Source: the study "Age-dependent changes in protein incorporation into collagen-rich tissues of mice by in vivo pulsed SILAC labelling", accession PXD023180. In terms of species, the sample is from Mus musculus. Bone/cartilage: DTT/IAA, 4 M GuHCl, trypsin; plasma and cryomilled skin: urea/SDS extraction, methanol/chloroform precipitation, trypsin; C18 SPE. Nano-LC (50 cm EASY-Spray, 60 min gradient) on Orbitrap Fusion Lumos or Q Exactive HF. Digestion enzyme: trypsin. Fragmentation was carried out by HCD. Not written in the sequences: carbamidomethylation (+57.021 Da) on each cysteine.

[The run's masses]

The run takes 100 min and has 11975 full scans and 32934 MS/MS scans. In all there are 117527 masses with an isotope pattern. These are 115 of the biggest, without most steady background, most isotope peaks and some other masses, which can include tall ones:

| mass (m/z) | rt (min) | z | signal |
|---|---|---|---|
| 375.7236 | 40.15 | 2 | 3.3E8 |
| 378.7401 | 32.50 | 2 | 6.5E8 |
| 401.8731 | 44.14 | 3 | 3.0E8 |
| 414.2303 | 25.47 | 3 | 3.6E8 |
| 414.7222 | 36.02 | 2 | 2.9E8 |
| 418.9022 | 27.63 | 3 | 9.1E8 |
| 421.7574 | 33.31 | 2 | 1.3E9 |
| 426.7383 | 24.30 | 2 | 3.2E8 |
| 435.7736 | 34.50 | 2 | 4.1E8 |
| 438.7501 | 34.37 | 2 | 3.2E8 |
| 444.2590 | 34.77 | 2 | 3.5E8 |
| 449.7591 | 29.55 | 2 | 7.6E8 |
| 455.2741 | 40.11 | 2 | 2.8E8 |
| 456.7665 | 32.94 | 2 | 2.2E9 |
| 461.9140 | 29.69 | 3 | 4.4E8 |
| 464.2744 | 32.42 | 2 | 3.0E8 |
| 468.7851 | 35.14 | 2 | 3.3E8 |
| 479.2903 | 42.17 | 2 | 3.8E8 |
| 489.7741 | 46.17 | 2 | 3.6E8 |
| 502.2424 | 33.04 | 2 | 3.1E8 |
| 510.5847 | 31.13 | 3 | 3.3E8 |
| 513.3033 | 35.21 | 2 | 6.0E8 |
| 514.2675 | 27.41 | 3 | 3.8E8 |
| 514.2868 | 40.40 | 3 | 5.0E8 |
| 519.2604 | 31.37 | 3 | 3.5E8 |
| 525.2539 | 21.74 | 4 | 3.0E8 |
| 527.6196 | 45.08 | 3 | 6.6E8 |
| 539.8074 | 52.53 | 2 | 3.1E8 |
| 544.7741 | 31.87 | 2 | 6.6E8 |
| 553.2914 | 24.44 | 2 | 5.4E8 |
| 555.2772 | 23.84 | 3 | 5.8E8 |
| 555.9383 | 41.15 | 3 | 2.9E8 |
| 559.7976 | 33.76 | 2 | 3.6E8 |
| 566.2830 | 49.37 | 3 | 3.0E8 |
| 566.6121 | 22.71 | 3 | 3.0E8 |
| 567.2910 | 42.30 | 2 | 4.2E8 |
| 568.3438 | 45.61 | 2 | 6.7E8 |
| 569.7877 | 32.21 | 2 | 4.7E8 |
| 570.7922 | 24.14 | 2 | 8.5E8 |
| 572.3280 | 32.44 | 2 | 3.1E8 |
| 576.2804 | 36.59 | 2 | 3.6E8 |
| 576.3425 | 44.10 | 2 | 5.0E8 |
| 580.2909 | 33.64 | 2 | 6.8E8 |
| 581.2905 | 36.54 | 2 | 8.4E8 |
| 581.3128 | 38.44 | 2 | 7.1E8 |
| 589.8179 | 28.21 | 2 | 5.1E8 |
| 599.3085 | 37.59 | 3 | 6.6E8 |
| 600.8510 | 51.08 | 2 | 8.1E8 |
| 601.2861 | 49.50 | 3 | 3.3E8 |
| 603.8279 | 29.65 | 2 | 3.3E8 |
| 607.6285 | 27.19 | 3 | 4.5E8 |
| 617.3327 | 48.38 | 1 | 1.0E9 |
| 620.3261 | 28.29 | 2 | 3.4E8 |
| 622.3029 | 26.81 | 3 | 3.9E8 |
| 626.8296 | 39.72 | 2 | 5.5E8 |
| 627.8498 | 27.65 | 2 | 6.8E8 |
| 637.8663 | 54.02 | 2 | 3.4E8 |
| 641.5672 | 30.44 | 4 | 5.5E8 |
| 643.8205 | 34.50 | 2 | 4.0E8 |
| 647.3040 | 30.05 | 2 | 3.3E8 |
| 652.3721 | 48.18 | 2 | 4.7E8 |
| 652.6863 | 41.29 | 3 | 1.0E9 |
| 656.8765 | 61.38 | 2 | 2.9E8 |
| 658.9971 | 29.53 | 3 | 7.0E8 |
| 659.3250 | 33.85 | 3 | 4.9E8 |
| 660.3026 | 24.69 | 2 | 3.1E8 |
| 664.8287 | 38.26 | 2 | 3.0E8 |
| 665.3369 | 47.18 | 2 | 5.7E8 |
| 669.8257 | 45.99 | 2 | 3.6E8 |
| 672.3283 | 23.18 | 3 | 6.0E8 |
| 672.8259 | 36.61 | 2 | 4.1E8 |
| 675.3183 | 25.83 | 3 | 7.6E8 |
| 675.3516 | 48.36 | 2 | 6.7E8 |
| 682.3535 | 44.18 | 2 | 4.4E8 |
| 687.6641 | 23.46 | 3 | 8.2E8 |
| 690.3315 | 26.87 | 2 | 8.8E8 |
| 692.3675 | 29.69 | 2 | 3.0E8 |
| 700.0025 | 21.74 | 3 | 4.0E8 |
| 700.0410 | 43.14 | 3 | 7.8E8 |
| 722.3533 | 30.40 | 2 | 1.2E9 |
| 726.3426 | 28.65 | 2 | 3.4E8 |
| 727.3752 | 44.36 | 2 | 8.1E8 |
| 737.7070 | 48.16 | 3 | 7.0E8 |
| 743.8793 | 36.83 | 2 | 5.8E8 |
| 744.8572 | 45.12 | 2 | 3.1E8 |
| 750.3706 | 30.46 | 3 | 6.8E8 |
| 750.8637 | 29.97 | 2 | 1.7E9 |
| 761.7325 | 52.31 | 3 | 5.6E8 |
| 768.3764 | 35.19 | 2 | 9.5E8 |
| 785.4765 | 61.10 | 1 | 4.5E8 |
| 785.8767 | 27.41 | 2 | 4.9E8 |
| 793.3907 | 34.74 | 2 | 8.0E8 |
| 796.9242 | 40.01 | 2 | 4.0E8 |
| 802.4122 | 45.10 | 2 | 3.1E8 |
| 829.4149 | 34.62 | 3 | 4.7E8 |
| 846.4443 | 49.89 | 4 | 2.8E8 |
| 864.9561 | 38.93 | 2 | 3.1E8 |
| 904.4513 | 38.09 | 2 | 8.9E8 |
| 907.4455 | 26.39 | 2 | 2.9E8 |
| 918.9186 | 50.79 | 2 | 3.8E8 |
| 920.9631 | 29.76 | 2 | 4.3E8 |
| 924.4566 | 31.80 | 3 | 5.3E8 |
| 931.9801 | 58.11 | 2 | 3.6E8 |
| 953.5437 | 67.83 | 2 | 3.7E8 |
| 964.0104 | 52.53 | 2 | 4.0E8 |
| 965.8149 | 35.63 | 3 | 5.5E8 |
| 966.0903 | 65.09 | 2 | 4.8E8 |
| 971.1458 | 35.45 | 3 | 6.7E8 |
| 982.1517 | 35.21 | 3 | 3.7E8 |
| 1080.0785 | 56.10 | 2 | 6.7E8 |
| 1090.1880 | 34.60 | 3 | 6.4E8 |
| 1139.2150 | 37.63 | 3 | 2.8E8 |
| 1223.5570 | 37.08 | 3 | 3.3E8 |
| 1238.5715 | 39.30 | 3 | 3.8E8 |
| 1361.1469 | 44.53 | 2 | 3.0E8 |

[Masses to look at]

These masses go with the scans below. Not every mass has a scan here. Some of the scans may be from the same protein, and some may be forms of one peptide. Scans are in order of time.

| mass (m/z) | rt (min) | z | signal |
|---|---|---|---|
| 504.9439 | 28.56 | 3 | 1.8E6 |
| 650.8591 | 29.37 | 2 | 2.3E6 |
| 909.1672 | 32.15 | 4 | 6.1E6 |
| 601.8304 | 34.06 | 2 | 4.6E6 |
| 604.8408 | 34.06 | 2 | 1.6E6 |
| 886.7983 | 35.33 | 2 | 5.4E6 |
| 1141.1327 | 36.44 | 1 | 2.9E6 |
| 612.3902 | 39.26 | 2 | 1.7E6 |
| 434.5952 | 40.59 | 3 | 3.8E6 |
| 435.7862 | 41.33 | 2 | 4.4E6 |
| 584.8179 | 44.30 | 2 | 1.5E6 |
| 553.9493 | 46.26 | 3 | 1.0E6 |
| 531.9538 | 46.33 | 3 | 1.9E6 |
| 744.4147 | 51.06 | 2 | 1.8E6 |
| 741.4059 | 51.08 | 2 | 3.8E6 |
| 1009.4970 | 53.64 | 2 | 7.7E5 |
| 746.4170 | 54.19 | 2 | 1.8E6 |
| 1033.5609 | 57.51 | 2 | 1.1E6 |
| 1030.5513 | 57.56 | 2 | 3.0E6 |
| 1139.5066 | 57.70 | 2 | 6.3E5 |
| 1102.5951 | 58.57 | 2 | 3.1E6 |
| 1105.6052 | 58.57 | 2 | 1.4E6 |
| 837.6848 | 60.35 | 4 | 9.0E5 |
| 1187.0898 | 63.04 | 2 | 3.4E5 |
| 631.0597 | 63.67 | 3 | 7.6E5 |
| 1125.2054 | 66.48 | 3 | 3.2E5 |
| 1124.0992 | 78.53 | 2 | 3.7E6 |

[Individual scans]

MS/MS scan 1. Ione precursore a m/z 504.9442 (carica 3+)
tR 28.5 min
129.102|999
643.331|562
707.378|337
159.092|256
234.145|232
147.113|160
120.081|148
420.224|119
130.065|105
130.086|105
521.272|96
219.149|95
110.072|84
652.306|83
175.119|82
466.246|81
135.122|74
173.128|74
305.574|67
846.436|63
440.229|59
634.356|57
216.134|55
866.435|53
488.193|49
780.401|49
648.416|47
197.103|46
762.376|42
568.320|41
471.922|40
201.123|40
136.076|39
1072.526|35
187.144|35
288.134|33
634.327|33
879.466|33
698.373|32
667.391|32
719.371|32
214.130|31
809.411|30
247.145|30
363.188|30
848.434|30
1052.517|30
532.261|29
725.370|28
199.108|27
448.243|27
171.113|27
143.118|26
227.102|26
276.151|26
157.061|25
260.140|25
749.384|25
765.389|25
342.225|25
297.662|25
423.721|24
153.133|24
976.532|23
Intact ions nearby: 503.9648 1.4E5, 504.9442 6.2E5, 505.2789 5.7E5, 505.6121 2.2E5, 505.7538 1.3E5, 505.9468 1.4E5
What each peak is: 147.113 y1 +K, 234.145 y2 +S, 420.224 y3 +W, 521.272 y4 +T, 634.356 y5 +I, 749.384 y6 +D, 846.436 y7 +P, 423.721 y7++, 1072.526 y9 +PE, 643.331 y11++ +GR, 707.378 y12++ +K, 471.922 y12+++, 667.391 b6, 879.466 b8 +PD, 129.102 y1-H2O, 130.086 y1-NH3, 216.134 y2-H2O, 634.327 y11-H2O++, 698.373 y12-H2O++, 199.108 PE-CO internal, 214.130 GR internal, 227.102 PE internal, 260.140 TW-CO internal, 288.134 TW internal, 342.225 KGR internal, 440.229 GRPE internal, 159.092 W immonium
Best candidate: VKGRPEPDITWSK
Posterior probability: 0.99
From: Titin (Ttn, A2ASS6)

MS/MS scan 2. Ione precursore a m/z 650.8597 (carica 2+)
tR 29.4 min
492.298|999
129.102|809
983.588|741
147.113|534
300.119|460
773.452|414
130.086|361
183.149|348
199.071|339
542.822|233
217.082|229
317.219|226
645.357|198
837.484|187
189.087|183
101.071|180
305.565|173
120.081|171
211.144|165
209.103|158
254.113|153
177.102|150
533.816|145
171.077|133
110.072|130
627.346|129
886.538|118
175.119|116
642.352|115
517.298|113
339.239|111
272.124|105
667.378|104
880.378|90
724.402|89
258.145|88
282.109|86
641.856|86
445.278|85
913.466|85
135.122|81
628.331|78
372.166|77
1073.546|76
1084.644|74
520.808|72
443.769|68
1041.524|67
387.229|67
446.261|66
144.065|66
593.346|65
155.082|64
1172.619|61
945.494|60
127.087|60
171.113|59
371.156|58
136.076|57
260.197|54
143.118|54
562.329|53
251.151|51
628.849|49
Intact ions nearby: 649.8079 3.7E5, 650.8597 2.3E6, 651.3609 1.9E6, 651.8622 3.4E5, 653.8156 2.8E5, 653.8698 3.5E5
What each peak is: 147.113 y1 +K, 260.197 y2 +I, 317.219 y3 +G, 446.261 y4 +E, 517.298 y5 +A, 645.357 y6 +Q, 773.452 y7 +K, 387.229 y7++, 886.538 y8 +I, 443.769 y8++, 983.588 y9 +P, 492.298 y9++, 1084.644 y10 +T, 542.822 y10++, 593.346 y11++ +T, 217.082 b2 +DT, 1041.524 b10, 129.102 y1-H2O, 130.086 y1-NH3, 627.346 y6-H2O, 628.331 y6-NH3, 533.816 y10-H2O++, 199.071 b2-H2O, 300.119 b3-H2O, 189.087 a2, 641.856 p-H2O++, 642.352 p-NH3++, 143.118 GI-CO internal, 171.113 GI internal, 183.149 PI-CO internal, 211.144 PI internal, 339.239 PIK internal, 667.378 PIKQAE internal, 101.071 Q immonium
Best candidate: DTTPIKQAEGIK
Posterior probability: 0.99
From: Titin (Ttn, A2ASS6)

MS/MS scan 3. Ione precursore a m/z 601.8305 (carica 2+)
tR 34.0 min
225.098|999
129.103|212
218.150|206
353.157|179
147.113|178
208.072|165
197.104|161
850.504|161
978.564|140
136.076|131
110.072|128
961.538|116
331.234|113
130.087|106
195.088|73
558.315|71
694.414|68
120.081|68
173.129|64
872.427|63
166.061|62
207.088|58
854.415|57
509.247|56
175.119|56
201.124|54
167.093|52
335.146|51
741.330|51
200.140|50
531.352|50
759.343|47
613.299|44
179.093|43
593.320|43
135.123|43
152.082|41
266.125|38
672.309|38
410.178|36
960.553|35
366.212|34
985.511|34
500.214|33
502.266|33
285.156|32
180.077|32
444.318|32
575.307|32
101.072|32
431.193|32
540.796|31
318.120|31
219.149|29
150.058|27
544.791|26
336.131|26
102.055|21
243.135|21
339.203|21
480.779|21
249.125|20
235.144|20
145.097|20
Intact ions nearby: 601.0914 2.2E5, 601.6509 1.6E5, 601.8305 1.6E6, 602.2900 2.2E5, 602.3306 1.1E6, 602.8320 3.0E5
What each peak is: 147.113 y1 +K, 218.150 y2 +A, 331.234 y3 +L, 444.318 y4 +L, 531.352 y5 +S, 694.414 y6 +Y, 850.504 y8 +GV, 978.564 y9 +Q, 558.315 y10++ +H, 225.098 b2 +SH, 353.157 b3 +Q, 410.178 b4 +G, 509.247 b5 +V, 672.309 b6 +Y, 759.343 b7 +S, 872.427 b8 +L, 985.511 b9 +L, 129.103 y1-H2O, 130.087 y1-NH3, 200.140 y2-H2O, 201.124 y2-NH3, 960.553 y9-H2O, 961.538 y9-NH3, 480.779 y9-H2O++, 207.088 b2-H2O, 335.146 b3-H2O, 336.131 b3-NH3, 741.330 b7-H2O, 854.415 b8-H2O, 197.104 a2, 593.320 p-NH3++, 266.125 HQ internal, 285.156 QGV internal, 101.072 Q immonium, 110.072 H immonium, 136.076 Y immonium
Best candidate: SHQGVYSLLAK
Posterior probability: 0.99
From: Titin (Ttn, A2ASS6)

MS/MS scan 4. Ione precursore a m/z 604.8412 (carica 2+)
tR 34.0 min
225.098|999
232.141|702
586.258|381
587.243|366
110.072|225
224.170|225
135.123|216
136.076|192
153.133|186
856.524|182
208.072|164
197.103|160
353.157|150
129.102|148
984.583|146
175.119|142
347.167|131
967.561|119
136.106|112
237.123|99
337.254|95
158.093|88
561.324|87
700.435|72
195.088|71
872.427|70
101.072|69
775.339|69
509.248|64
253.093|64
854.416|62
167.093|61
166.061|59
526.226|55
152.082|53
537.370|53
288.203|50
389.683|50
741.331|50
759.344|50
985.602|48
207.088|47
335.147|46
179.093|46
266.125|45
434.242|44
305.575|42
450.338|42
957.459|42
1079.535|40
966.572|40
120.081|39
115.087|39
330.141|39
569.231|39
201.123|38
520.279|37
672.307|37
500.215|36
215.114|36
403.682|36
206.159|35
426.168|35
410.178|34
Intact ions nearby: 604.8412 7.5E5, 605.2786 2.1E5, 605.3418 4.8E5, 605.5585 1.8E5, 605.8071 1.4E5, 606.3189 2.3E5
Compared with scan 3, the neutral mass is about 6.02 Da heavier. Recurring here: that scan's b2, b3, b4, b5, b6, b7 and b8. Moved by the same mass: that scan's y1 to 153.133, y2 to 224.170, y3 to 337.254, y4 to 450.338, y5 to 537.370.
What each peak is: 153.133 y1 +K[+6.0201], 224.170 y2 +A, 337.254 y3 +L, 450.338 y4 +L, 537.370 y5 +S, 700.435 y6 +Y, 856.524 y8 +GV, 984.583 y9 +Q, 561.324 y10++ +H, 225.098 b2 +SH, 353.157 b3 +Q, 410.178 b4 +G, 509.248 b5 +V, 672.307 b6 +Y, 759.344 b7 +S, 872.427 b8 +L, 135.123 y1-H2O, 136.106 y1-NH3, 206.159 y2-H2O, 966.572 y9-H2O, 967.561 y9-NH3, 207.088 b2-H2O, 335.147 b3-H2O, 741.331 b7-H2O, 854.416 b8-H2O, 197.103 a2, 201.123 SL internal, 266.125 HQ internal, 101.072 Q immonium, 110.072 H immonium, 136.076 Y immonium
Best candidate: SHQGVYSLLAK[+6.0201]
Posterior probability: 0.99
From: Titin (Ttn, A2ASS6)

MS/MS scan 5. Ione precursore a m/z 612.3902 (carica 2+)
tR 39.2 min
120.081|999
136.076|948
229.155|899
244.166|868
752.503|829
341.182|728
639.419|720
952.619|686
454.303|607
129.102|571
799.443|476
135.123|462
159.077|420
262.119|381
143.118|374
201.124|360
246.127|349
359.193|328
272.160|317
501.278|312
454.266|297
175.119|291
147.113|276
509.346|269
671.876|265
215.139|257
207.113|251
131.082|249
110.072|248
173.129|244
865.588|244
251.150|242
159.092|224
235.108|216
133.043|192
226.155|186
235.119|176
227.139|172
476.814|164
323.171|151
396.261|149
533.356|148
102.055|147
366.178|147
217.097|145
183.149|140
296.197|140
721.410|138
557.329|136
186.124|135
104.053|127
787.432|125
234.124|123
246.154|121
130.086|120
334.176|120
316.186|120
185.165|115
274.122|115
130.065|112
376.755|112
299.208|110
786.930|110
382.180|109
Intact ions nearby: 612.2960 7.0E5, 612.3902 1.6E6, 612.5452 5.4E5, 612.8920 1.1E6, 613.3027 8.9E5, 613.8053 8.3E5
What each peak is: 147.113 y1 +K, 244.166 y2 +P, 454.303 y4 +PL, 639.419 y6 +GK, 752.503 y7 +L, 376.755 y7++, 865.588 y8 +I, 952.619 y9 +S, 476.814 y9++, 533.356 y10++ +I, 159.077 b2 +SA, 272.160 b3 +I, 359.193 b4 +S, 129.102 y1-H2O, 130.086 y1-NH3, 226.155 y2-H2O, 227.139 y2-NH3, 341.182 b4-H2O, 454.266 b5-H2O, 131.082 a2, 299.208 LGK internal, 396.261 LGKP internal
Best candidate: SAISILGKPLPK
Posterior probability: 0.99
From: Titin (Ttn, A2ASS6)

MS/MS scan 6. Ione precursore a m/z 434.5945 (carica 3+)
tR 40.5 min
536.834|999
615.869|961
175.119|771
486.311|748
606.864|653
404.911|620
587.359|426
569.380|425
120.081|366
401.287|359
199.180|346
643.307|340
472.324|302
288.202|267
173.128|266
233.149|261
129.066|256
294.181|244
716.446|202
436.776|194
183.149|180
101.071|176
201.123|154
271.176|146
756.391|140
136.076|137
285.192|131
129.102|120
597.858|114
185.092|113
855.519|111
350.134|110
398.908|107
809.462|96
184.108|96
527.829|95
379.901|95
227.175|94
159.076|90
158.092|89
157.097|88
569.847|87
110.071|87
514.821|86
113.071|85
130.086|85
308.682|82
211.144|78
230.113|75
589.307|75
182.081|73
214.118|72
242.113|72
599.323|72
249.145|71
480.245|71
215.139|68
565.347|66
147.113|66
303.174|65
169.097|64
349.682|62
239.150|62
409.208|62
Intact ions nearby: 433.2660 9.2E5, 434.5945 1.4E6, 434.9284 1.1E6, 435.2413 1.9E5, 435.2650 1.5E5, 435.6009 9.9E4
What each peak is: 175.119 y1 +R, 288.202 y2 +I, 401.287 y3 +I, 472.324 y4 +A, 569.380 y5 +P, 285.192 y5++, 716.446 y6 +F, 436.776 y7++ +R, 486.311 y8++ +V, 536.834 y9++ +T, 587.359 y10++ +T, 615.869 y11++ +G, 129.066 b2 +AG, 230.113 b3 +T, 158.092 y1-NH3, 271.176 y2-NH3, 855.519 y7-NH3, 527.829 y9-H2O++, 606.864 y11-H2O++, 101.071 a2, 159.076 GT internal, 169.097 PA internal, 173.128 TV-CO internal, 201.123 TV internal, 120.081 F immonium
Best candidate: AGTTVRFPAIIR
Posterior probability: 0.99
From: Titin (Ttn, A2ASS6)
Likely interfering peptide: ILYADFK, 2+, precursor 435.24. Ions: 147.113 y1, 227.175 b2, 294.181 y2, 409.208 y3, 480.245 y4, 643.307 y5, 756.391 y6

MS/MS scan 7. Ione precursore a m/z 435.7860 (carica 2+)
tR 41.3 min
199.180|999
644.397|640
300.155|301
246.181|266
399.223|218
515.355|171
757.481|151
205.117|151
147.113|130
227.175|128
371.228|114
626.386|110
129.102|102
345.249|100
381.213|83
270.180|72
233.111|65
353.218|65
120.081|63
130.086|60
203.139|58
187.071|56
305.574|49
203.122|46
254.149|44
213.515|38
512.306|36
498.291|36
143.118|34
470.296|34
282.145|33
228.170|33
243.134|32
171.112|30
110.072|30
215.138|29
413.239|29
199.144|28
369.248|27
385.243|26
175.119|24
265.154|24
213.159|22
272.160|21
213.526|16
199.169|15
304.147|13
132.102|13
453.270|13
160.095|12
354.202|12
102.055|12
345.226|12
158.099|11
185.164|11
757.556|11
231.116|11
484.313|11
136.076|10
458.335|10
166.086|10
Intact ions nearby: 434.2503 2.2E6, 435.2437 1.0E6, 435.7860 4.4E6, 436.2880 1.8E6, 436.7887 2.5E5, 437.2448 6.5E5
What each peak is: 147.113 y1 +K, 246.181 y2 +V, 345.249 y3 +V, 458.335 y4 +L, 515.355 y5 +G, 644.397 y6 +E, 757.481 y7 +I, 227.175 b2 +LI, 413.239 b4 +EG, 129.102 y1-H2O, 130.086 y1-NH3, 228.170 y2-H2O, 626.386 y6-H2O, 199.180 a2, 385.243 a4, 143.118 GL-CO internal, 171.112 GL internal, 185.164 LV-CO internal, 187.071 EG internal, 199.144 VV internal, 213.159 LV internal, 215.138 IE-CO internal, 243.134 IE internal, 270.180 GLV internal, 282.145 IEG-H2O internal, 300.155 IEG internal, 369.248 GLVV internal, 399.223 EGLV internal, 102.055 E immonium
Best candidate: LIEGLVVK
Posterior probability: 0.99
From: Titin (Ttn, A2ASS6)

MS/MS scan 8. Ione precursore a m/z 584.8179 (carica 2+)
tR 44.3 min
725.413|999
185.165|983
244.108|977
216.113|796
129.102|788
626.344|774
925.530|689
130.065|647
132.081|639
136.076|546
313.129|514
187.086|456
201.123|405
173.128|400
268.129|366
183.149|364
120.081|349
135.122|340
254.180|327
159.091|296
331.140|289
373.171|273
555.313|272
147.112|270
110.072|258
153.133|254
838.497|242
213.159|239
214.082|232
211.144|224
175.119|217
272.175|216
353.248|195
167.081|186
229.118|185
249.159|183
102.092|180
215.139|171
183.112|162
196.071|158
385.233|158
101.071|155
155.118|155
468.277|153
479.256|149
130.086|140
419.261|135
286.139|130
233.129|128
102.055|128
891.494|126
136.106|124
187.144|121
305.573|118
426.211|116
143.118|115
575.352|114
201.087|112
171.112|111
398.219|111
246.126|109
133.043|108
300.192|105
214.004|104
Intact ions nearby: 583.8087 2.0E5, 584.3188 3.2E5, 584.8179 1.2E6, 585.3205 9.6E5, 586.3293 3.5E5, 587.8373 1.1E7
What each peak is: 153.133 y1 +K[+6.0201], 254.180 y2 +T, 353.248 y3 +V, 468.277 y4 +D, 555.313 y5 +S, 626.344 y6 +A, 725.413 y7 +V, 838.497 y8 +I, 925.530 y9 +S, 244.108 b2 +GW, 331.140 b3 +S, 135.122 y1-H2O, 136.106 y1-NH3, 313.129 b3-H2O, 426.211 b4-H2O, 216.113 a2, 300.192 SIV internal, 373.171 VASD internal, 159.091 W immonium
Best candidate: GWSIVASDVTK[+6.0201]
Posterior probability: 0.99
From: Titin (Ttn, A2ASS6)

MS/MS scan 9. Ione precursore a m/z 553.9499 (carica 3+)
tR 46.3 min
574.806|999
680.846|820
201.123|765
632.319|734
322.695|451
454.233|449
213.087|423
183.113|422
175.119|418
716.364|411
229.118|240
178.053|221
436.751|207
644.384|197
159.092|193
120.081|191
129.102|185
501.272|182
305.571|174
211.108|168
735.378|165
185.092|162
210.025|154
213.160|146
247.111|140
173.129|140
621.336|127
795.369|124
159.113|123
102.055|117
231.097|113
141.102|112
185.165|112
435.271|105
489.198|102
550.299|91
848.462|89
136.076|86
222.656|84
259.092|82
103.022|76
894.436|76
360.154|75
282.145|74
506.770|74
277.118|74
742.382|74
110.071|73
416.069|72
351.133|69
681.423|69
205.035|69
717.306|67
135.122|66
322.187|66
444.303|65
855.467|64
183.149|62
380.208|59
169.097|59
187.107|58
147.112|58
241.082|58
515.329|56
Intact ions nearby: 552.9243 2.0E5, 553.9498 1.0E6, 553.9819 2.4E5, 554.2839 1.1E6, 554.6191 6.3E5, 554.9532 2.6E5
What each peak is: 175.119 y1 +R, 444.303 y3 +LR, 222.656 y3++, 644.384 y5 +AE, 322.695 y5++, 380.208 y6++ +D, 436.751 y7++ +L, 501.272 y8++ +E, 574.806 y9++ +F, 632.319 y10++ +D, 680.846 y11++ +P, 454.233 y11+++, 716.364 y12++ +A, 229.118 b2 +EV, 742.382 y6-NH3, 855.467 y7-NH3, 211.108 b2-H2O, 282.145 b3-H2O, 102.055 a1, 201.123 a2, 141.102 AP-CO internal, 169.097 AP internal, 185.092 PD-CO internal, 213.087 PD internal, 277.118 FE internal, 360.154 PDF internal, 489.198 PDFE internal, 717.306 PDFELD internal, 120.081 F immonium
Best candidate: EVAPDFELDAELRR
Posterior probability: 0.99
From: Titin (Ttn, A2ASS6)

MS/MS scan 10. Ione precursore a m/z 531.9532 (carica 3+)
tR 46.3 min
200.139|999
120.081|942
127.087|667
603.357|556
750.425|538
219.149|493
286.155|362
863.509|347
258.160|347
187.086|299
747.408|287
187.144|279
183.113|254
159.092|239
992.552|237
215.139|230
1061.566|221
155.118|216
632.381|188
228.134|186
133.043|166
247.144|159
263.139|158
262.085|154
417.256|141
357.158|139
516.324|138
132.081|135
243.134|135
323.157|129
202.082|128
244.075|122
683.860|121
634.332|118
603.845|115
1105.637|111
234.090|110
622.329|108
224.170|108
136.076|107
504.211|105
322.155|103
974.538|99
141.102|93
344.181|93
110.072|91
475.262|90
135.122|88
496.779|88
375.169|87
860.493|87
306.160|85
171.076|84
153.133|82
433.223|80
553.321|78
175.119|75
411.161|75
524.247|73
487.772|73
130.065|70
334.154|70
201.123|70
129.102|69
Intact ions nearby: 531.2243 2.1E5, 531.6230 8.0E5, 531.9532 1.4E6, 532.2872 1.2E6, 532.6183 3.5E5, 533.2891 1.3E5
What each peak is: 417.256 y3 +NRK, 516.324 y4 +V, 603.357 y5 +S, 750.425 y6 +F, 863.509 y7 +L, 992.552 y8 +E, 496.779 y8++, 1105.637 y9 +L, 553.321 y9++, 603.845 y10++ +T, 683.860 y11++ +C, 228.134 b2 +NL, 129.102 y1-H2O, 974.538 y8-H2O, 487.772 y8-H2O++, 200.139 a2, 344.181 TLE internal, 357.158 LCT-H2O internal, 375.169 LCT internal, 504.211 CTLE internal, 120.081 F immonium, 133.043 C(cam) immonium
Best candidate: NLCTLELFSVNRK
Posterior probability: 0.99
From: Titin (Ttn, A2ASS6)

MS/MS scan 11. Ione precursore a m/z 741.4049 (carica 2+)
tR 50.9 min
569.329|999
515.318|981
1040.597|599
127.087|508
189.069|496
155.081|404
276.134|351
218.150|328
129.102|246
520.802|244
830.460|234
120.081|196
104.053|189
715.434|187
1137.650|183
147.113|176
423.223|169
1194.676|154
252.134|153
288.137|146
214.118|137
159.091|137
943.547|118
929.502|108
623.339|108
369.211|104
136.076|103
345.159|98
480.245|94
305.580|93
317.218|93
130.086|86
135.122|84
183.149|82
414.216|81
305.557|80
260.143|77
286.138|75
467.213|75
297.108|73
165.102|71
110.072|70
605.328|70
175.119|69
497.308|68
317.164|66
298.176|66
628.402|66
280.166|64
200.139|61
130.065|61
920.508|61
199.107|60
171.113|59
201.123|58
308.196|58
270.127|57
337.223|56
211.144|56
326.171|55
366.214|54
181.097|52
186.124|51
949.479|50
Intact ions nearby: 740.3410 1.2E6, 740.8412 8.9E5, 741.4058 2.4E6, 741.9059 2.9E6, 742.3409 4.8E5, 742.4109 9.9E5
What each peak is: 147.113 y1 +K, 218.150 y2 +A, 317.218 y3 +V, 515.318 y5 +PT, 628.402 y6 +I, 715.434 y7 +S, 830.460 y8 +D, 943.547 y9 +L, 1040.597 y10 +P, 520.802 y10++, 1137.650 y11 +P, 569.329 y11++, 1194.676 y12 +G, 189.069 b2 +MG, 288.137 b3 +V, 345.159 b4 +G, 129.102 y1-H2O, 130.086 y1-NH3, 200.139 y2-H2O, 201.123 y2-NH3, 497.308 y5-H2O, 270.127 b3-H2O, 949.479 b10-H2O, 260.143 a3, 317.164 a4, 127.087 GP-CO internal, 155.081 GP internal, 171.113 VA internal, 181.097 PT-H2O internal, 183.149 PL-CO internal, 199.107 PT internal, 211.144 PL internal, 214.118 GVG internal, 252.134 GPP internal, 280.166 SIP-H2O internal, 298.176 SIP internal, 308.196 PPL internal, 326.171 PLD internal, 369.211 PTVA internal, 423.223 PPLD internal, 623.339 PPLDSI internal, 104.053 M immonium
Best candidate: MGVGPPLDSIPTVAK
Posterior probability: 0.99
From: Titin (Ttn, A2ASS6)

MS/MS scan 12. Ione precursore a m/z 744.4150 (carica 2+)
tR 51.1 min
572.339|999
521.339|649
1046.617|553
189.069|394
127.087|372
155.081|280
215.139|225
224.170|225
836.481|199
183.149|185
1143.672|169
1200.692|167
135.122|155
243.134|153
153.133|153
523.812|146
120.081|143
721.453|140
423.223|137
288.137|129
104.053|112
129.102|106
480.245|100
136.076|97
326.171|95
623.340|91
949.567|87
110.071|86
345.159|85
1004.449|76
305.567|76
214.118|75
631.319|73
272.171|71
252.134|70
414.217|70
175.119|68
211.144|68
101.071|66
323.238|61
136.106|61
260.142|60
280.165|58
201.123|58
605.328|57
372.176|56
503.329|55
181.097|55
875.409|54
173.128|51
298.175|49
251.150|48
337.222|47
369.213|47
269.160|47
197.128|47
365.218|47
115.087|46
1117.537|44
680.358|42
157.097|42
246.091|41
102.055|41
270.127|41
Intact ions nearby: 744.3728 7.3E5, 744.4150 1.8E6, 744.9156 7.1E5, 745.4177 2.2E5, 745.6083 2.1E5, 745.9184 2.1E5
Relative to scan 11, the neutral mass is about 6.02 Da heavier. The peaks in common include scan 11's b2, b3 and b4. Moved by the same mass: scan 11's y1 to 153.133, y2 to 224.170, y3 to 323.238, y5 to 521.339, y7 to 721.453.
What each peak is: 153.133 y1 +K[+6.0201], 224.170 y2 +A, 323.238 y3 +V, 521.339 y5 +PT, 721.453 y7 +SI, 836.481 y8 +D, 949.567 y9 +L, 1046.617 y10 +P, 523.812 y10++, 1143.672 y11 +P, 572.339 y11++, 1200.692 y12 +G, 189.069 b2 +MG, 288.137 b3 +V, 345.159 b4 +G, 135.122 y1-H2O, 136.106 y1-NH3, 503.329 y5-H2O, 270.127 b3-H2O, 260.142 a3, 127.087 GP-CO internal, 129.102 GV-CO internal, 155.081 GP internal, 157.097 GV internal, 173.128 SI-CO internal, 183.149 PL-CO internal, 201.123 SI internal, 211.144 PL internal, 214.118 GVG internal, 252.134 GPP internal, 280.165 SIP-H2O internal, 298.175 SIP internal, 326.171 PLD internal, 365.218 GPPL internal, 369.213 PTVA internal, 423.223 PPLD internal, 623.340 PPLDSI internal, 104.053 M immonium
Best candidate: MGVGPPLDSIPTVAK[+6.0201]
Posterior probability: 0.99
From: Titin (Ttn, A2ASS6)

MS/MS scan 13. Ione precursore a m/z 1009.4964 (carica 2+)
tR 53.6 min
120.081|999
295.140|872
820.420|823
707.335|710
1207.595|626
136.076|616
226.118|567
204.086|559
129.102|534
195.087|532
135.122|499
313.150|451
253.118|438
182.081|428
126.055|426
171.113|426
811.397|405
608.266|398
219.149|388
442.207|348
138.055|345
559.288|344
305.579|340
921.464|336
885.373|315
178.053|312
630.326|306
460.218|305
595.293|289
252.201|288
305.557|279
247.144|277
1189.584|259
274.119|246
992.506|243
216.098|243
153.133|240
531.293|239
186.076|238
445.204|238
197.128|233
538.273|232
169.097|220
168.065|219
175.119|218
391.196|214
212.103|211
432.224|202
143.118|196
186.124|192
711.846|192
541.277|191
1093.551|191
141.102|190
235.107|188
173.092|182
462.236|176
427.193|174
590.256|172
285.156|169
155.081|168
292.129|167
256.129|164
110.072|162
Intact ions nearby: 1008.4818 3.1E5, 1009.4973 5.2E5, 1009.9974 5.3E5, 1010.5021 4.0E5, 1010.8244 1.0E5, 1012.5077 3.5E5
What each peak is: 182.081 y1 +Y, 253.118 y2 +A, 811.397 y8, 445.204 b5, 608.266 b6 +Y, 707.335 b7 +V, 820.420 b8 +I, 921.464 b9 +T, 992.506 b10 +A, 1093.551 b11 +T, 1207.595 b12 +N, 235.107 y2-H2O, 427.193 b5-H2O, 590.256 b6-H2O, 538.273 b11-H2O++, 1189.584 b12-H2O, 595.293 b12-H2O++, 216.098 AGS internal, 226.118 PAG internal, 274.119 GSF-H2O internal, 292.129 GSF internal, 295.140 TNP-H2O internal, 313.150 TNP internal, 391.196 GSFV internal, 460.218 PAGSF internal, 559.288 PAGSFV internal, 120.081 F immonium, 136.076 Y immonium
Best candidate: SDGGKYVITATNPAGSFVAY
Posterior probability: 0.99
From: Titin (Ttn, A2ASS6)

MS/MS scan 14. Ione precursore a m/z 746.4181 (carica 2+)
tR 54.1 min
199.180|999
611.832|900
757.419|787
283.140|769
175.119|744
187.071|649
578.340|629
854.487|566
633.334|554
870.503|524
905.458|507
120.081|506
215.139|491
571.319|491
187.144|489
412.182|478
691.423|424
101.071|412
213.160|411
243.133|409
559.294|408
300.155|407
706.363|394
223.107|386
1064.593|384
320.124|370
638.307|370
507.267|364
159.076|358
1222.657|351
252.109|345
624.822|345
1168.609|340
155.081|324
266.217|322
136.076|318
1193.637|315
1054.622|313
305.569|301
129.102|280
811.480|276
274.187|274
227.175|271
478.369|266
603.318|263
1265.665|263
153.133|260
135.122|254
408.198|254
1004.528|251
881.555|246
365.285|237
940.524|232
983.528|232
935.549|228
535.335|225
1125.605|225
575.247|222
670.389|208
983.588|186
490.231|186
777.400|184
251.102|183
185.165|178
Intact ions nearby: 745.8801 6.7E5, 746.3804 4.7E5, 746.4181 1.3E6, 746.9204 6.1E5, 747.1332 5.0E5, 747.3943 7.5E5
What each peak is: 175.119 y1 +R, 274.187 y2 +V, 578.340 y4 +FR[+0.9840], 691.423 y5 +I, 854.487 y6 +Y, 983.528 y7 +E, 1168.609 y9 +GQ, 1265.665 y10 +P, 633.334 y10++, 227.175 b2 +LI, 624.822 y10-NH3++, 199.180 a2, 283.140 PGQ internal, 412.182 PGQE internal, 575.247 PGQEY internal, 101.071 Q immonium, 120.081 F immonium, 136.076 Y immonium
Best candidate: LIPGQEYIFR[+0.9840]VR
Posterior probability: 0.90
From: Titin (Ttn, A2ASS6)

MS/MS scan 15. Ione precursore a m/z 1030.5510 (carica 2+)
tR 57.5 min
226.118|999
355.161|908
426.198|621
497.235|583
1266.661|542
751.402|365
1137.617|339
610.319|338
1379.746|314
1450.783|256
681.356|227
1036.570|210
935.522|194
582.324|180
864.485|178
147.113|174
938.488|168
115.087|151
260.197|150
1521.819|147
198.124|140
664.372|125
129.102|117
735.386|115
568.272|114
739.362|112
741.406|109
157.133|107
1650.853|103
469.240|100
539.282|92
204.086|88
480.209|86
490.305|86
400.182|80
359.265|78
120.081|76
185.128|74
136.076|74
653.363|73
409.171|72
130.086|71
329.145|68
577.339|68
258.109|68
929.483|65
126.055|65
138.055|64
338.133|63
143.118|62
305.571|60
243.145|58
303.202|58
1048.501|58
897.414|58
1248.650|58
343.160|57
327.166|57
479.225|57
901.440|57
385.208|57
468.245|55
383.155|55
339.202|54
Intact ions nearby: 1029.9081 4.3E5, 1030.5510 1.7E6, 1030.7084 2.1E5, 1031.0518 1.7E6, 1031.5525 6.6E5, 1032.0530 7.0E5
What each peak is: 147.113 y1 +K, 260.197 y2 +I, 359.265 y3 +V, 490.305 y4 +M, 577.339 y5 +S, 664.372 y6 +S, 751.402 y7 +S, 864.485 y8 +I, 935.522 y9 +A, 1036.570 y10 +T, 1137.617 y11 +T, 1266.661 y12 +E, 1379.746 y13 +I, 1450.783 y14 +A, 1521.819 y15 +A, 1650.853 y16 +E, 938.488 y18++ +PQ, 185.128 b2 +AL, 539.282 b5 +PQE, 610.319 b6 +A, 681.356 b7 +A, 129.102 y1-H2O, 130.086 y1-NH3, 1248.650 y12-H2O, 929.483 y18-H2O++, 157.133 a2, 582.324 a6, 653.363 a7, 198.124 PQ-CO internal, 226.118 PQ internal, 258.109 QE internal, 329.145 QEA internal, 339.202 LPQ internal, 355.161 PQE internal, 385.208 EAAI internal, 400.182 QEAA internal, 426.198 PQEA internal, 468.245 LPQE internal, 497.235 PQEAA internal
Best candidate: ALPQEAAIETTAISSSMVIK
Posterior probability: 0.99
From: Titin (Ttn, A2ASS6)

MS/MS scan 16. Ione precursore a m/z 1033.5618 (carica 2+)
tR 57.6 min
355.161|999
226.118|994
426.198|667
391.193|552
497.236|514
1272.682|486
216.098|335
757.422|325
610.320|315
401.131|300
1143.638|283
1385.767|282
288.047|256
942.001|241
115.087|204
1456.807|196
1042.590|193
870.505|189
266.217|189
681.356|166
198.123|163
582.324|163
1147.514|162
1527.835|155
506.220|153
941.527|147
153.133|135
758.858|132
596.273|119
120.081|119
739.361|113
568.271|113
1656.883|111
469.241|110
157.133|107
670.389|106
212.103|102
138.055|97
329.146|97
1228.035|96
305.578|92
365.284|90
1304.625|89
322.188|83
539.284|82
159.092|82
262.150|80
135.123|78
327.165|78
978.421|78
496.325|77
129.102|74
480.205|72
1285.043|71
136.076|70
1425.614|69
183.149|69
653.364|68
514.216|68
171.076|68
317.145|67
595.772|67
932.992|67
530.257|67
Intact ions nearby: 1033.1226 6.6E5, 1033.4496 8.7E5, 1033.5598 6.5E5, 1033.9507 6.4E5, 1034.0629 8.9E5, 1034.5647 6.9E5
Relative to scan 15, the neutral mass is about 6.02 Da heavier. Shared peaks include that scan's b5, b6 and b7. Shifted by that mass: scan 15's y1 to 153.133, y2 to 266.217, y3 to 365.284, y4 to 496.325, y6 to 670.389.
What each peak is: 153.133 y1 +K[+6.0201], 266.217 y2 +I, 365.284 y3 +V, 496.325 y4 +M, 670.389 y6 +SS, 757.422 y7 +S, 870.505 y8 +I, 1042.590 y10 +TA, 1143.638 y11 +T, 1272.682 y12 +E, 1385.767 y13 +I, 1456.807 y14 +A, 1527.835 y15 +A, 1656.883 y16 +E, 539.284 b5, 610.320 b6 +A, 681.356 b7 +A, 135.123 y1-H2O, 653.364 y6-NH3, 932.992 y18-NH3++, 157.133 a2, 582.324 a6, 329.146 QEA internal, 355.161 PQE internal, 426.198 PQEA internal, 497.236 PQEAA internal
Best candidate: ALPQEAAIETTAISSSMVIK[+6.0201]
Posterior probability: 0.99
From: Titin (Ttn, A2ASS6)

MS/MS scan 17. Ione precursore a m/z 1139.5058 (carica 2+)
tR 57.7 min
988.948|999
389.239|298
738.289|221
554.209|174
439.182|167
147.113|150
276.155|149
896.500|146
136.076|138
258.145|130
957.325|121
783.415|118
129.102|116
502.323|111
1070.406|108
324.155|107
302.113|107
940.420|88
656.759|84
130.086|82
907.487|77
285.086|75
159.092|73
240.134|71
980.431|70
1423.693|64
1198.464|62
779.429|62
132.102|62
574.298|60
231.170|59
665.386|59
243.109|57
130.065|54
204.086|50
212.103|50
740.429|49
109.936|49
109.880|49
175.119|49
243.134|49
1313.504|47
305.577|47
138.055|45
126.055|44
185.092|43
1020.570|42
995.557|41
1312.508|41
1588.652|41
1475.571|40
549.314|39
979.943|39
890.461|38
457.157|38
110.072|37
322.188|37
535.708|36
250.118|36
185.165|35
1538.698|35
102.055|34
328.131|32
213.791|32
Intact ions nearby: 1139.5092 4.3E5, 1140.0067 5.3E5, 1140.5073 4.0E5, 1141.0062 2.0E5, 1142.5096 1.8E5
What each peak is: 147.113 y1 +K, 276.155 y2 +E, 389.239 y3 +L, 502.323 y4 +I, 665.386 y5 +Y, 779.429 y6 +N, 907.487 y7 +Q, 1020.570 y8 +I, 1423.693 y12, 940.420 y16++, 988.948 y17++ +P, 302.113 b2 +WD, 129.102 y1-H2O, 130.086 y1-NH3, 258.145 y2-H2O, 890.461 y7-NH3, 979.943 y17-H2O++, 980.431 y17-NH3++, 243.109 QN internal, 243.134 EI internal, 324.155 PPE internal, 439.182 DPPE internal, 457.157 PEDD internal, 554.209 PPEDD internal, 102.055 E immonium, 136.076 Y immonium, 159.092 W immonium
Best candidate: WDPPEDDGGCEIQNYILEK
Posterior probability: 0.99
From: Titin (Ttn, A2ASS6)

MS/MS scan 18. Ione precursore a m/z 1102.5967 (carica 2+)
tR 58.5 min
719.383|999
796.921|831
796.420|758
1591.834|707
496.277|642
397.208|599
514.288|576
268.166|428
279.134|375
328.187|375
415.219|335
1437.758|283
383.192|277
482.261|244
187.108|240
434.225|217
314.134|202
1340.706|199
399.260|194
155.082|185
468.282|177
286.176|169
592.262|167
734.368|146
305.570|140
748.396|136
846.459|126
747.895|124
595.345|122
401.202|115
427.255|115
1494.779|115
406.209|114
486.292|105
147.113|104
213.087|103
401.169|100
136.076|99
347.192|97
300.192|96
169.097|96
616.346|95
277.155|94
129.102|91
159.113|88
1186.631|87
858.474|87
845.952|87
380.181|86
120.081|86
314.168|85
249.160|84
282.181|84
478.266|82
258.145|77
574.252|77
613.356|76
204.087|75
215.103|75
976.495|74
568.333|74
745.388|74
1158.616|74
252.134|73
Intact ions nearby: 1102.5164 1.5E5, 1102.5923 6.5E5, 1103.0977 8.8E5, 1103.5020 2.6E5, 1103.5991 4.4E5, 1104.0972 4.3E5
What each peak is: 147.113 y1 +K, 347.192 y3 +AE, 434.225 y4 +S, 734.368 y7 +SNV, 976.495 y9 +EI, 1186.631 y11 +PI, 1340.706 y13 +PG, 1437.758 y14 +P, 719.383 y14++, 1494.779 y15 +G, 747.895 y15++, 1591.834 y16 +P, 796.420 y16++, 845.952 y17++ +V, 187.108 b2 +VS, 286.176 b3 +V, 399.260 b4 +L, 514.288 b5 +D, 613.356 b6 +V, 129.102 y1-H2O, 258.145 y2-H2O, 169.097 b2-H2O, 268.166 b3-H2O, 496.277 b5-H2O, 595.345 b6-H2O, 159.113 a2, 486.292 a5, 155.082 PG internal, 215.103 DV internal, 252.134 PGP internal, 282.181 SVL-H2O internal, 300.192 SVL internal, 328.187 VLD internal, 397.208 GPIE internal, 406.209 PGPPG internal, 415.219 SVLD internal, 427.255 VLDV internal, 748.396 y15++ isotope, 796.921 y16++ isotope, 846.459 y17++ isotope
Best candidate: VSVLDVPGPPGPIEISNVSAEK
Posterior probability: 0.99
From: Titin (Ttn, A2ASS6)

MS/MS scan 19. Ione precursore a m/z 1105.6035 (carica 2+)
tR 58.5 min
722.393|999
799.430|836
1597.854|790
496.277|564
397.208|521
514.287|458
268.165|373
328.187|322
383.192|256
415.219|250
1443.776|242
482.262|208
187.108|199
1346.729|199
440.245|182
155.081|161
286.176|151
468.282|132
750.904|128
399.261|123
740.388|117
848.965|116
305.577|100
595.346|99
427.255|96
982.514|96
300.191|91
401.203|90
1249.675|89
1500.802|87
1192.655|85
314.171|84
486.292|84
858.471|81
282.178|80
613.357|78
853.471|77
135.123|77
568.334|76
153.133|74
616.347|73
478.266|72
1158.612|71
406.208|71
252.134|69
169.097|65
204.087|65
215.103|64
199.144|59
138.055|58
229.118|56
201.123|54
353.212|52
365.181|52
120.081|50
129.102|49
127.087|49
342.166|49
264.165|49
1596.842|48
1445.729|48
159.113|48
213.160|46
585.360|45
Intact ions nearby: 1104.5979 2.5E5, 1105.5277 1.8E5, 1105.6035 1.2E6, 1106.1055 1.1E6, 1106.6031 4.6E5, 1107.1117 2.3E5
Against scan 18, this peptide measures about 6.01 Da heavier. Shared peaks include scan 18's b2, b3, b4, b5 and b6. Shifted by that mass: that scan's y3 to 353.212, y4 to 440.245, y7 to 740.388, y9 to 982.514, y11 to 1192.655.
What each peak is: 153.133 y1 +K[+6.0201], 282.178 y2 +E, 353.212 y3 +A, 440.245 y4 +S, 740.388 y7 +SNV, 853.471 y8 +I, 982.514 y9 +E, 1192.655 y11 +PI, 1249.675 y12 +G, 1346.729 y13 +P, 1443.776 y14 +P, 722.393 y14++, 1500.802 y15 +G, 750.904 y15++, 1597.854 y16 +P, 799.430 y16++, 848.965 y17++ +V, 187.108 b2 +VS, 286.176 b3 +V, 399.261 b4 +L, 514.287 b5 +D, 613.357 b6 +V, 135.123 y1-H2O, 264.165 y2-H2O, 169.097 b2-H2O, 268.165 b3-H2O, 496.277 b5-H2O, 595.346 b6-H2O, 159.113 a2, 486.292 a5, 585.360 a6, 127.087 PG-CO internal, 155.081 PG internal, 201.123 IS internal, 213.160 VL internal, 215.103 DV internal, 229.118 LD internal, 252.134 PGP internal, 300.191 SVL internal, 328.187 VLD internal, 397.208 GPIE internal, 406.208 PGPPG internal, 415.219 SVLD internal, 427.255 VLDV internal
Best candidate: VSVLDVPGPPGPIEISNVSAEK[+6.0201]
Posterior probability: 0.99
From: Titin (Ttn, A2ASS6)

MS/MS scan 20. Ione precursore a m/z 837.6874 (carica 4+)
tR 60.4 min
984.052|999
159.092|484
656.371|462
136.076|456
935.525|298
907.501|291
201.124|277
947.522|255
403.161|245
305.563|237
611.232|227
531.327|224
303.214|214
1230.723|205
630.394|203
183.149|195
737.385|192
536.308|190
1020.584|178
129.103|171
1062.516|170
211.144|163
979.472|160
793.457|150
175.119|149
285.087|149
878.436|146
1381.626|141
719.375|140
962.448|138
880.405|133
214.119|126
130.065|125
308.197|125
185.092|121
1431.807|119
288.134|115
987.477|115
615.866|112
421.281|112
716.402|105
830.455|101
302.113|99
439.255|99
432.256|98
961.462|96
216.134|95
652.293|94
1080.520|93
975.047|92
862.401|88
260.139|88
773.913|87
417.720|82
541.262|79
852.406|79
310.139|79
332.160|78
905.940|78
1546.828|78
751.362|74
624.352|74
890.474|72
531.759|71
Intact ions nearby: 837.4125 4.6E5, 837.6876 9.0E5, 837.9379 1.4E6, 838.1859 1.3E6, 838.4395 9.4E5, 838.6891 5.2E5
What each peak is: 175.119 y1 +R, 303.214 y2 +K, 432.256 y3 +E, 531.327 y4 +V, 630.394 y5 +V, 793.457 y6 +Y, 907.501 y7 +N, 1020.584 y8 +I, 1230.723 y10 +PI, 615.866 y10++, 1431.807 y13 +GGS, 716.402 y13++, 1546.828 y14 +D, 773.913 y14++, 830.455 y15++ +I, 935.525 y17++ +PI, 984.052 y18++ +P, 656.371 y18+++, 880.405 b8, 979.472 b9 +V, 1080.520 b10 +T, 1381.626 b12 +WD, 987.477 b18++, 890.474 y7-NH3, 975.047 y18-H2O++, 541.262 b5-H2O, 862.401 b8-H2O, 961.462 b9-H2O, 962.448 b9-NH3, 1062.516 b10-H2O, 531.759 b10-H2O++, 201.124 a2, 852.406 a8, 183.149 PI-CO internal, 185.092 SP internal, 211.144 PI internal, 216.134 SK internal, 260.139 TW-CO internal, 288.134 TW internal, 302.113 WD internal, 308.197 PPI internal, 310.139 DPP internal, 403.161 TWD internal, 421.281 PPII internal, 439.255 PIID internal, 536.308 PPIID internal, 136.076 Y immonium, 159.092 W immonium
Best candidate: EVSKDSAYVTWDPPIIDGGSPIINYVVEKR
Posterior probability: 0.99
From: Titin (Ttn, A2ASS6)

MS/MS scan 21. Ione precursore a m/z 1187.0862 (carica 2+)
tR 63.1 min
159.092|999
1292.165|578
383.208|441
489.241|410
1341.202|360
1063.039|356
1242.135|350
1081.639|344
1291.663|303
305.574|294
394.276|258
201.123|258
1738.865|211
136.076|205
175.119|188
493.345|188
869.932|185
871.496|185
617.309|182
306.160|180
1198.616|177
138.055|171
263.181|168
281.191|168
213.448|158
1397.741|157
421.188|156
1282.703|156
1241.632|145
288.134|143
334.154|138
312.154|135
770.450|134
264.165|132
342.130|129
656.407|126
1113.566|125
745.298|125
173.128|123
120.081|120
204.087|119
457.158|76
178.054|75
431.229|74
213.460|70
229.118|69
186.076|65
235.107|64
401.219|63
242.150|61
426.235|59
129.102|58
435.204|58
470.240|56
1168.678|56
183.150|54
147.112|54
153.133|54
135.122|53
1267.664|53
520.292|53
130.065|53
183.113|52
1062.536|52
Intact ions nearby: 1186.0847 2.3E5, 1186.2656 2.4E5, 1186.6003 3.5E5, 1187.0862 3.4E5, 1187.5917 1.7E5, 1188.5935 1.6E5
What each peak is: 153.133 y1 +K[+6.0201], 281.191 y2 +Q, 394.276 y3 +I, 493.345 y4 +V, 656.407 y5 +Y, 770.450 y6 +N, 871.496 y7 +T, 1081.639 y9 +PI, 1168.678 y10 +S, 1282.703 y12 +GG, 1397.741 y13 +D, 1738.865 y16 +PED, 869.932 y16++, 401.219 b3 +LTW, 135.122 y1-H2O, 263.181 y2-H2O, 264.165 y2-NH3, 383.208 b3-H2O, 617.309 b5-H2O, 235.107 FS internal, 242.150 IQ internal, 288.134 TW internal, 306.160 WF-CO internal, 334.154 WF internal, 342.130 PED internal, 421.188 WFS internal, 426.235 PITN internal, 435.204 TWF internal, 457.158 PEDD internal, 120.081 F immonium, 136.076 Y immonium, 159.092 W immonium
Best candidate: LTWFSPEDDGGSPITNYVIQK[+6.0201]
Posterior probability: 0.99
From: Titin (Ttn, A2ASS6)

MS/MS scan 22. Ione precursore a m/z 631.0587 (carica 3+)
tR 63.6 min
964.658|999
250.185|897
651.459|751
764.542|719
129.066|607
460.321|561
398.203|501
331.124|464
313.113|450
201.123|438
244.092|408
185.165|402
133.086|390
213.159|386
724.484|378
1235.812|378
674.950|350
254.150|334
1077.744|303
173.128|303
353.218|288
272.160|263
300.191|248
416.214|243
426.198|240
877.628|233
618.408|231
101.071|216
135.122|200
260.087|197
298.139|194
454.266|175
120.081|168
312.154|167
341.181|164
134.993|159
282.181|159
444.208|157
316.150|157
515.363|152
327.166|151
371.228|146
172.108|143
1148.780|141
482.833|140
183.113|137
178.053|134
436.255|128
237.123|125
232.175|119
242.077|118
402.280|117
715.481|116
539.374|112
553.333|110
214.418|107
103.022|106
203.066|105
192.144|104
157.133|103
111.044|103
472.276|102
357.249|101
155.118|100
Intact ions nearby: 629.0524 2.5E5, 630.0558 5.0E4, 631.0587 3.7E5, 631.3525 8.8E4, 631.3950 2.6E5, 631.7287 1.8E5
What each peak is: 250.185 y2 +PK[+6.0201], 460.321 y4 +PL, 651.459 y6 +GK[+6.0201], 764.542 y7 +L, 877.628 y8 +I, 964.658 y9 +S, 482.833 y9++, 1077.744 y10 +I, 539.374 y10++, 1148.780 y11 +A, 1235.812 y12 +S, 618.408 y12++, 674.950 y13++ +L, 724.484 y14++ +V, 129.066 b2 +AG, 244.092 b3 +D, 331.124 b4 +S, 444.208 b5 +I, 135.122 y1-H2O, 232.175 y2-H2O, 715.481 y14-H2O++, 313.113 b4-H2O, 426.198 b5-H2O, 101.071 a2, 416.214 a5, 173.128 SI-CO internal, 183.113 SI-H2O internal, 185.165 IV-CO internal, 192.144 GK[+6.0201] internal, 201.123 SI internal, 203.066 DS internal, 213.159 IV internal, 242.077 GDS-H2O internal, 254.150 LSA-H2O internal, 260.087 GDS internal, 272.160 LSA internal, 282.181 SIV-H2O internal, 298.139 DSI-H2O internal, 300.191 SIV internal, 316.150 DSI internal, 371.228 VLSA internal, 402.280 LGK[+6.0201]P internal
Best candidate: AGDSIVLSAISILGK[+6.0201]PLPK[+6.0201]
Posterior probability: 0.99
From: Titin (Ttn, A2ASS6)

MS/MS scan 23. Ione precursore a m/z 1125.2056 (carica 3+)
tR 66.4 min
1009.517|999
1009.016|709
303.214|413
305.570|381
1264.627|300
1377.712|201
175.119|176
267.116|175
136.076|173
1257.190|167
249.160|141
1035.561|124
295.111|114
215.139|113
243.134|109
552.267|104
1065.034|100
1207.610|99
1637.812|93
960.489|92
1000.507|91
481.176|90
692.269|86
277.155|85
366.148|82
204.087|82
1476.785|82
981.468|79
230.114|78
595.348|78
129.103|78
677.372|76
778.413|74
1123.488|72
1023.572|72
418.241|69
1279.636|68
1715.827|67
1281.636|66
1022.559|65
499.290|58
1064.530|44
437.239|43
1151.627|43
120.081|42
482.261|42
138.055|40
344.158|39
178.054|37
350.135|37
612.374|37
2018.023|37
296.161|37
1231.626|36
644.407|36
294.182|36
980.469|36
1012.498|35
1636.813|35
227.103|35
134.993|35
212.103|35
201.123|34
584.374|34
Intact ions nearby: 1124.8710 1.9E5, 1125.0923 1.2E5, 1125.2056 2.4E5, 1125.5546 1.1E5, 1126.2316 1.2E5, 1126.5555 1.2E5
What each peak is: 175.119 y1 +R, 303.214 y2 +K, 418.241 y3 +D, 644.407 y5 +II, 1022.559 y8 +TNY, 960.489 y17++, 1009.016 y18++ +P, 295.111 b2 +MY, 366.148 b3 +A, 481.176 b4 +D, 1000.507 y18-NH3++, 1064.530 y19-H2O++, 267.116 a2, 350.135 YAD internal, 437.239 EPPL internal, 552.267 PPLED internal, 136.076 Y immonium, 1009.517 y18++ isotope, 1065.034 y19-H2O++ isotope
Best candidate: MYADRAMLSWEPPLEDGGSEITNYIIDKR picked at isotope +3
Posterior probability: 0.90
From: Titin (Ttn, A2ASS6)

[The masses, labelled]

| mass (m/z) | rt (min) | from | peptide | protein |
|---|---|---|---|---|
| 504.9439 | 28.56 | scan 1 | VKGRPEPDITWSK | Ttn |
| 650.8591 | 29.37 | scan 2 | DTTPIKQAEGIK | Ttn |
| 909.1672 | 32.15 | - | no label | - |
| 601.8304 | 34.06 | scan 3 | SHQGVYSLLAK | Ttn |
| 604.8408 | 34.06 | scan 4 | SHQGVYSLLAK[+6.0201] | Ttn |
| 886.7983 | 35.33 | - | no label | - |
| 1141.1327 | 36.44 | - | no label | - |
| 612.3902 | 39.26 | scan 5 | SAISILGKPLPK | Ttn |
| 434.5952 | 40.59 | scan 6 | AGTTVRFPAIIR | Ttn |
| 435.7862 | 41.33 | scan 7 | LIEGLVVK | Ttn |
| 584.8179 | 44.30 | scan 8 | GWSIVASDVTK[+6.0201] | Ttn |
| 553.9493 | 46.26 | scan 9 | EVAPDFELDAELRR | Ttn |
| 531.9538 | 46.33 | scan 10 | NLCTLELFSVNRK | Ttn |
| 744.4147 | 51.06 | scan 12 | MGVGPPLDSIPTVAK[+6.0201] | Ttn |
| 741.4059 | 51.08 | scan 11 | MGVGPPLDSIPTVAK | Ttn |
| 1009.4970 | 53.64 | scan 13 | SDGGKYVITATNPAGSFVAY | Ttn |
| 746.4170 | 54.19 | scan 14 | LIPGQEYIFR[+0.9840]VR | Ttn |
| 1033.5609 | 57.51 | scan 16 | ALPQEAAIETTAISSSMVIK[+6.0201] | Ttn |
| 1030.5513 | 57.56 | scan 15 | ALPQEAAIETTAISSSMVIK | Ttn |
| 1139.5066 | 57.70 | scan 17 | WDPPEDDGGCEIQNYILEK | Ttn |
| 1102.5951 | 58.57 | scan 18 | VSVLDVPGPPGPIEISNVSAEK | Ttn |
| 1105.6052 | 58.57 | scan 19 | VSVLDVPGPPGPIEISNVSAEK[+6.0201] | Ttn |
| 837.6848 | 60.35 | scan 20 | EVSKDSAYVTWDPPIIDGGSPIINYVVEKR | Ttn |
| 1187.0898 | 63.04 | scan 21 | LTWFSPEDDGGSPITNYVIQK[+6.0201] | Ttn |
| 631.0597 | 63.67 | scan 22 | AGDSIVLSAISILGK[+6.0201]PLPK[+6.0201] | Ttn |
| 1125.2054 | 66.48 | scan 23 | MYADRAMLSWEPPLEDGGSEITNYIIDKR picked at isotope +3 | Ttn |
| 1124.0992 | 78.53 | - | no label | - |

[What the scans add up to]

- Scans 1, 2, 3, 4, 5, 6, 7, 8, 9, 10, 11, 12, 13, 14, 15, 16, 17, 18, 19, 20, 21, 22 and 23: 19 peptides of Titin (Ttn, A2ASS6). These scans cover residues 18353-18372, 18377-18387, 18424-18444, 19305-19324, 19473-19487, 19721-19733, 19836-19846, 20058-20077, 20106-20124, 20845-20856, 21121-21132, 21138-21150, 21189-21217, 21586-21615, 22181-22199, 22256-22277 and 22560-22573 of its 35213 residues.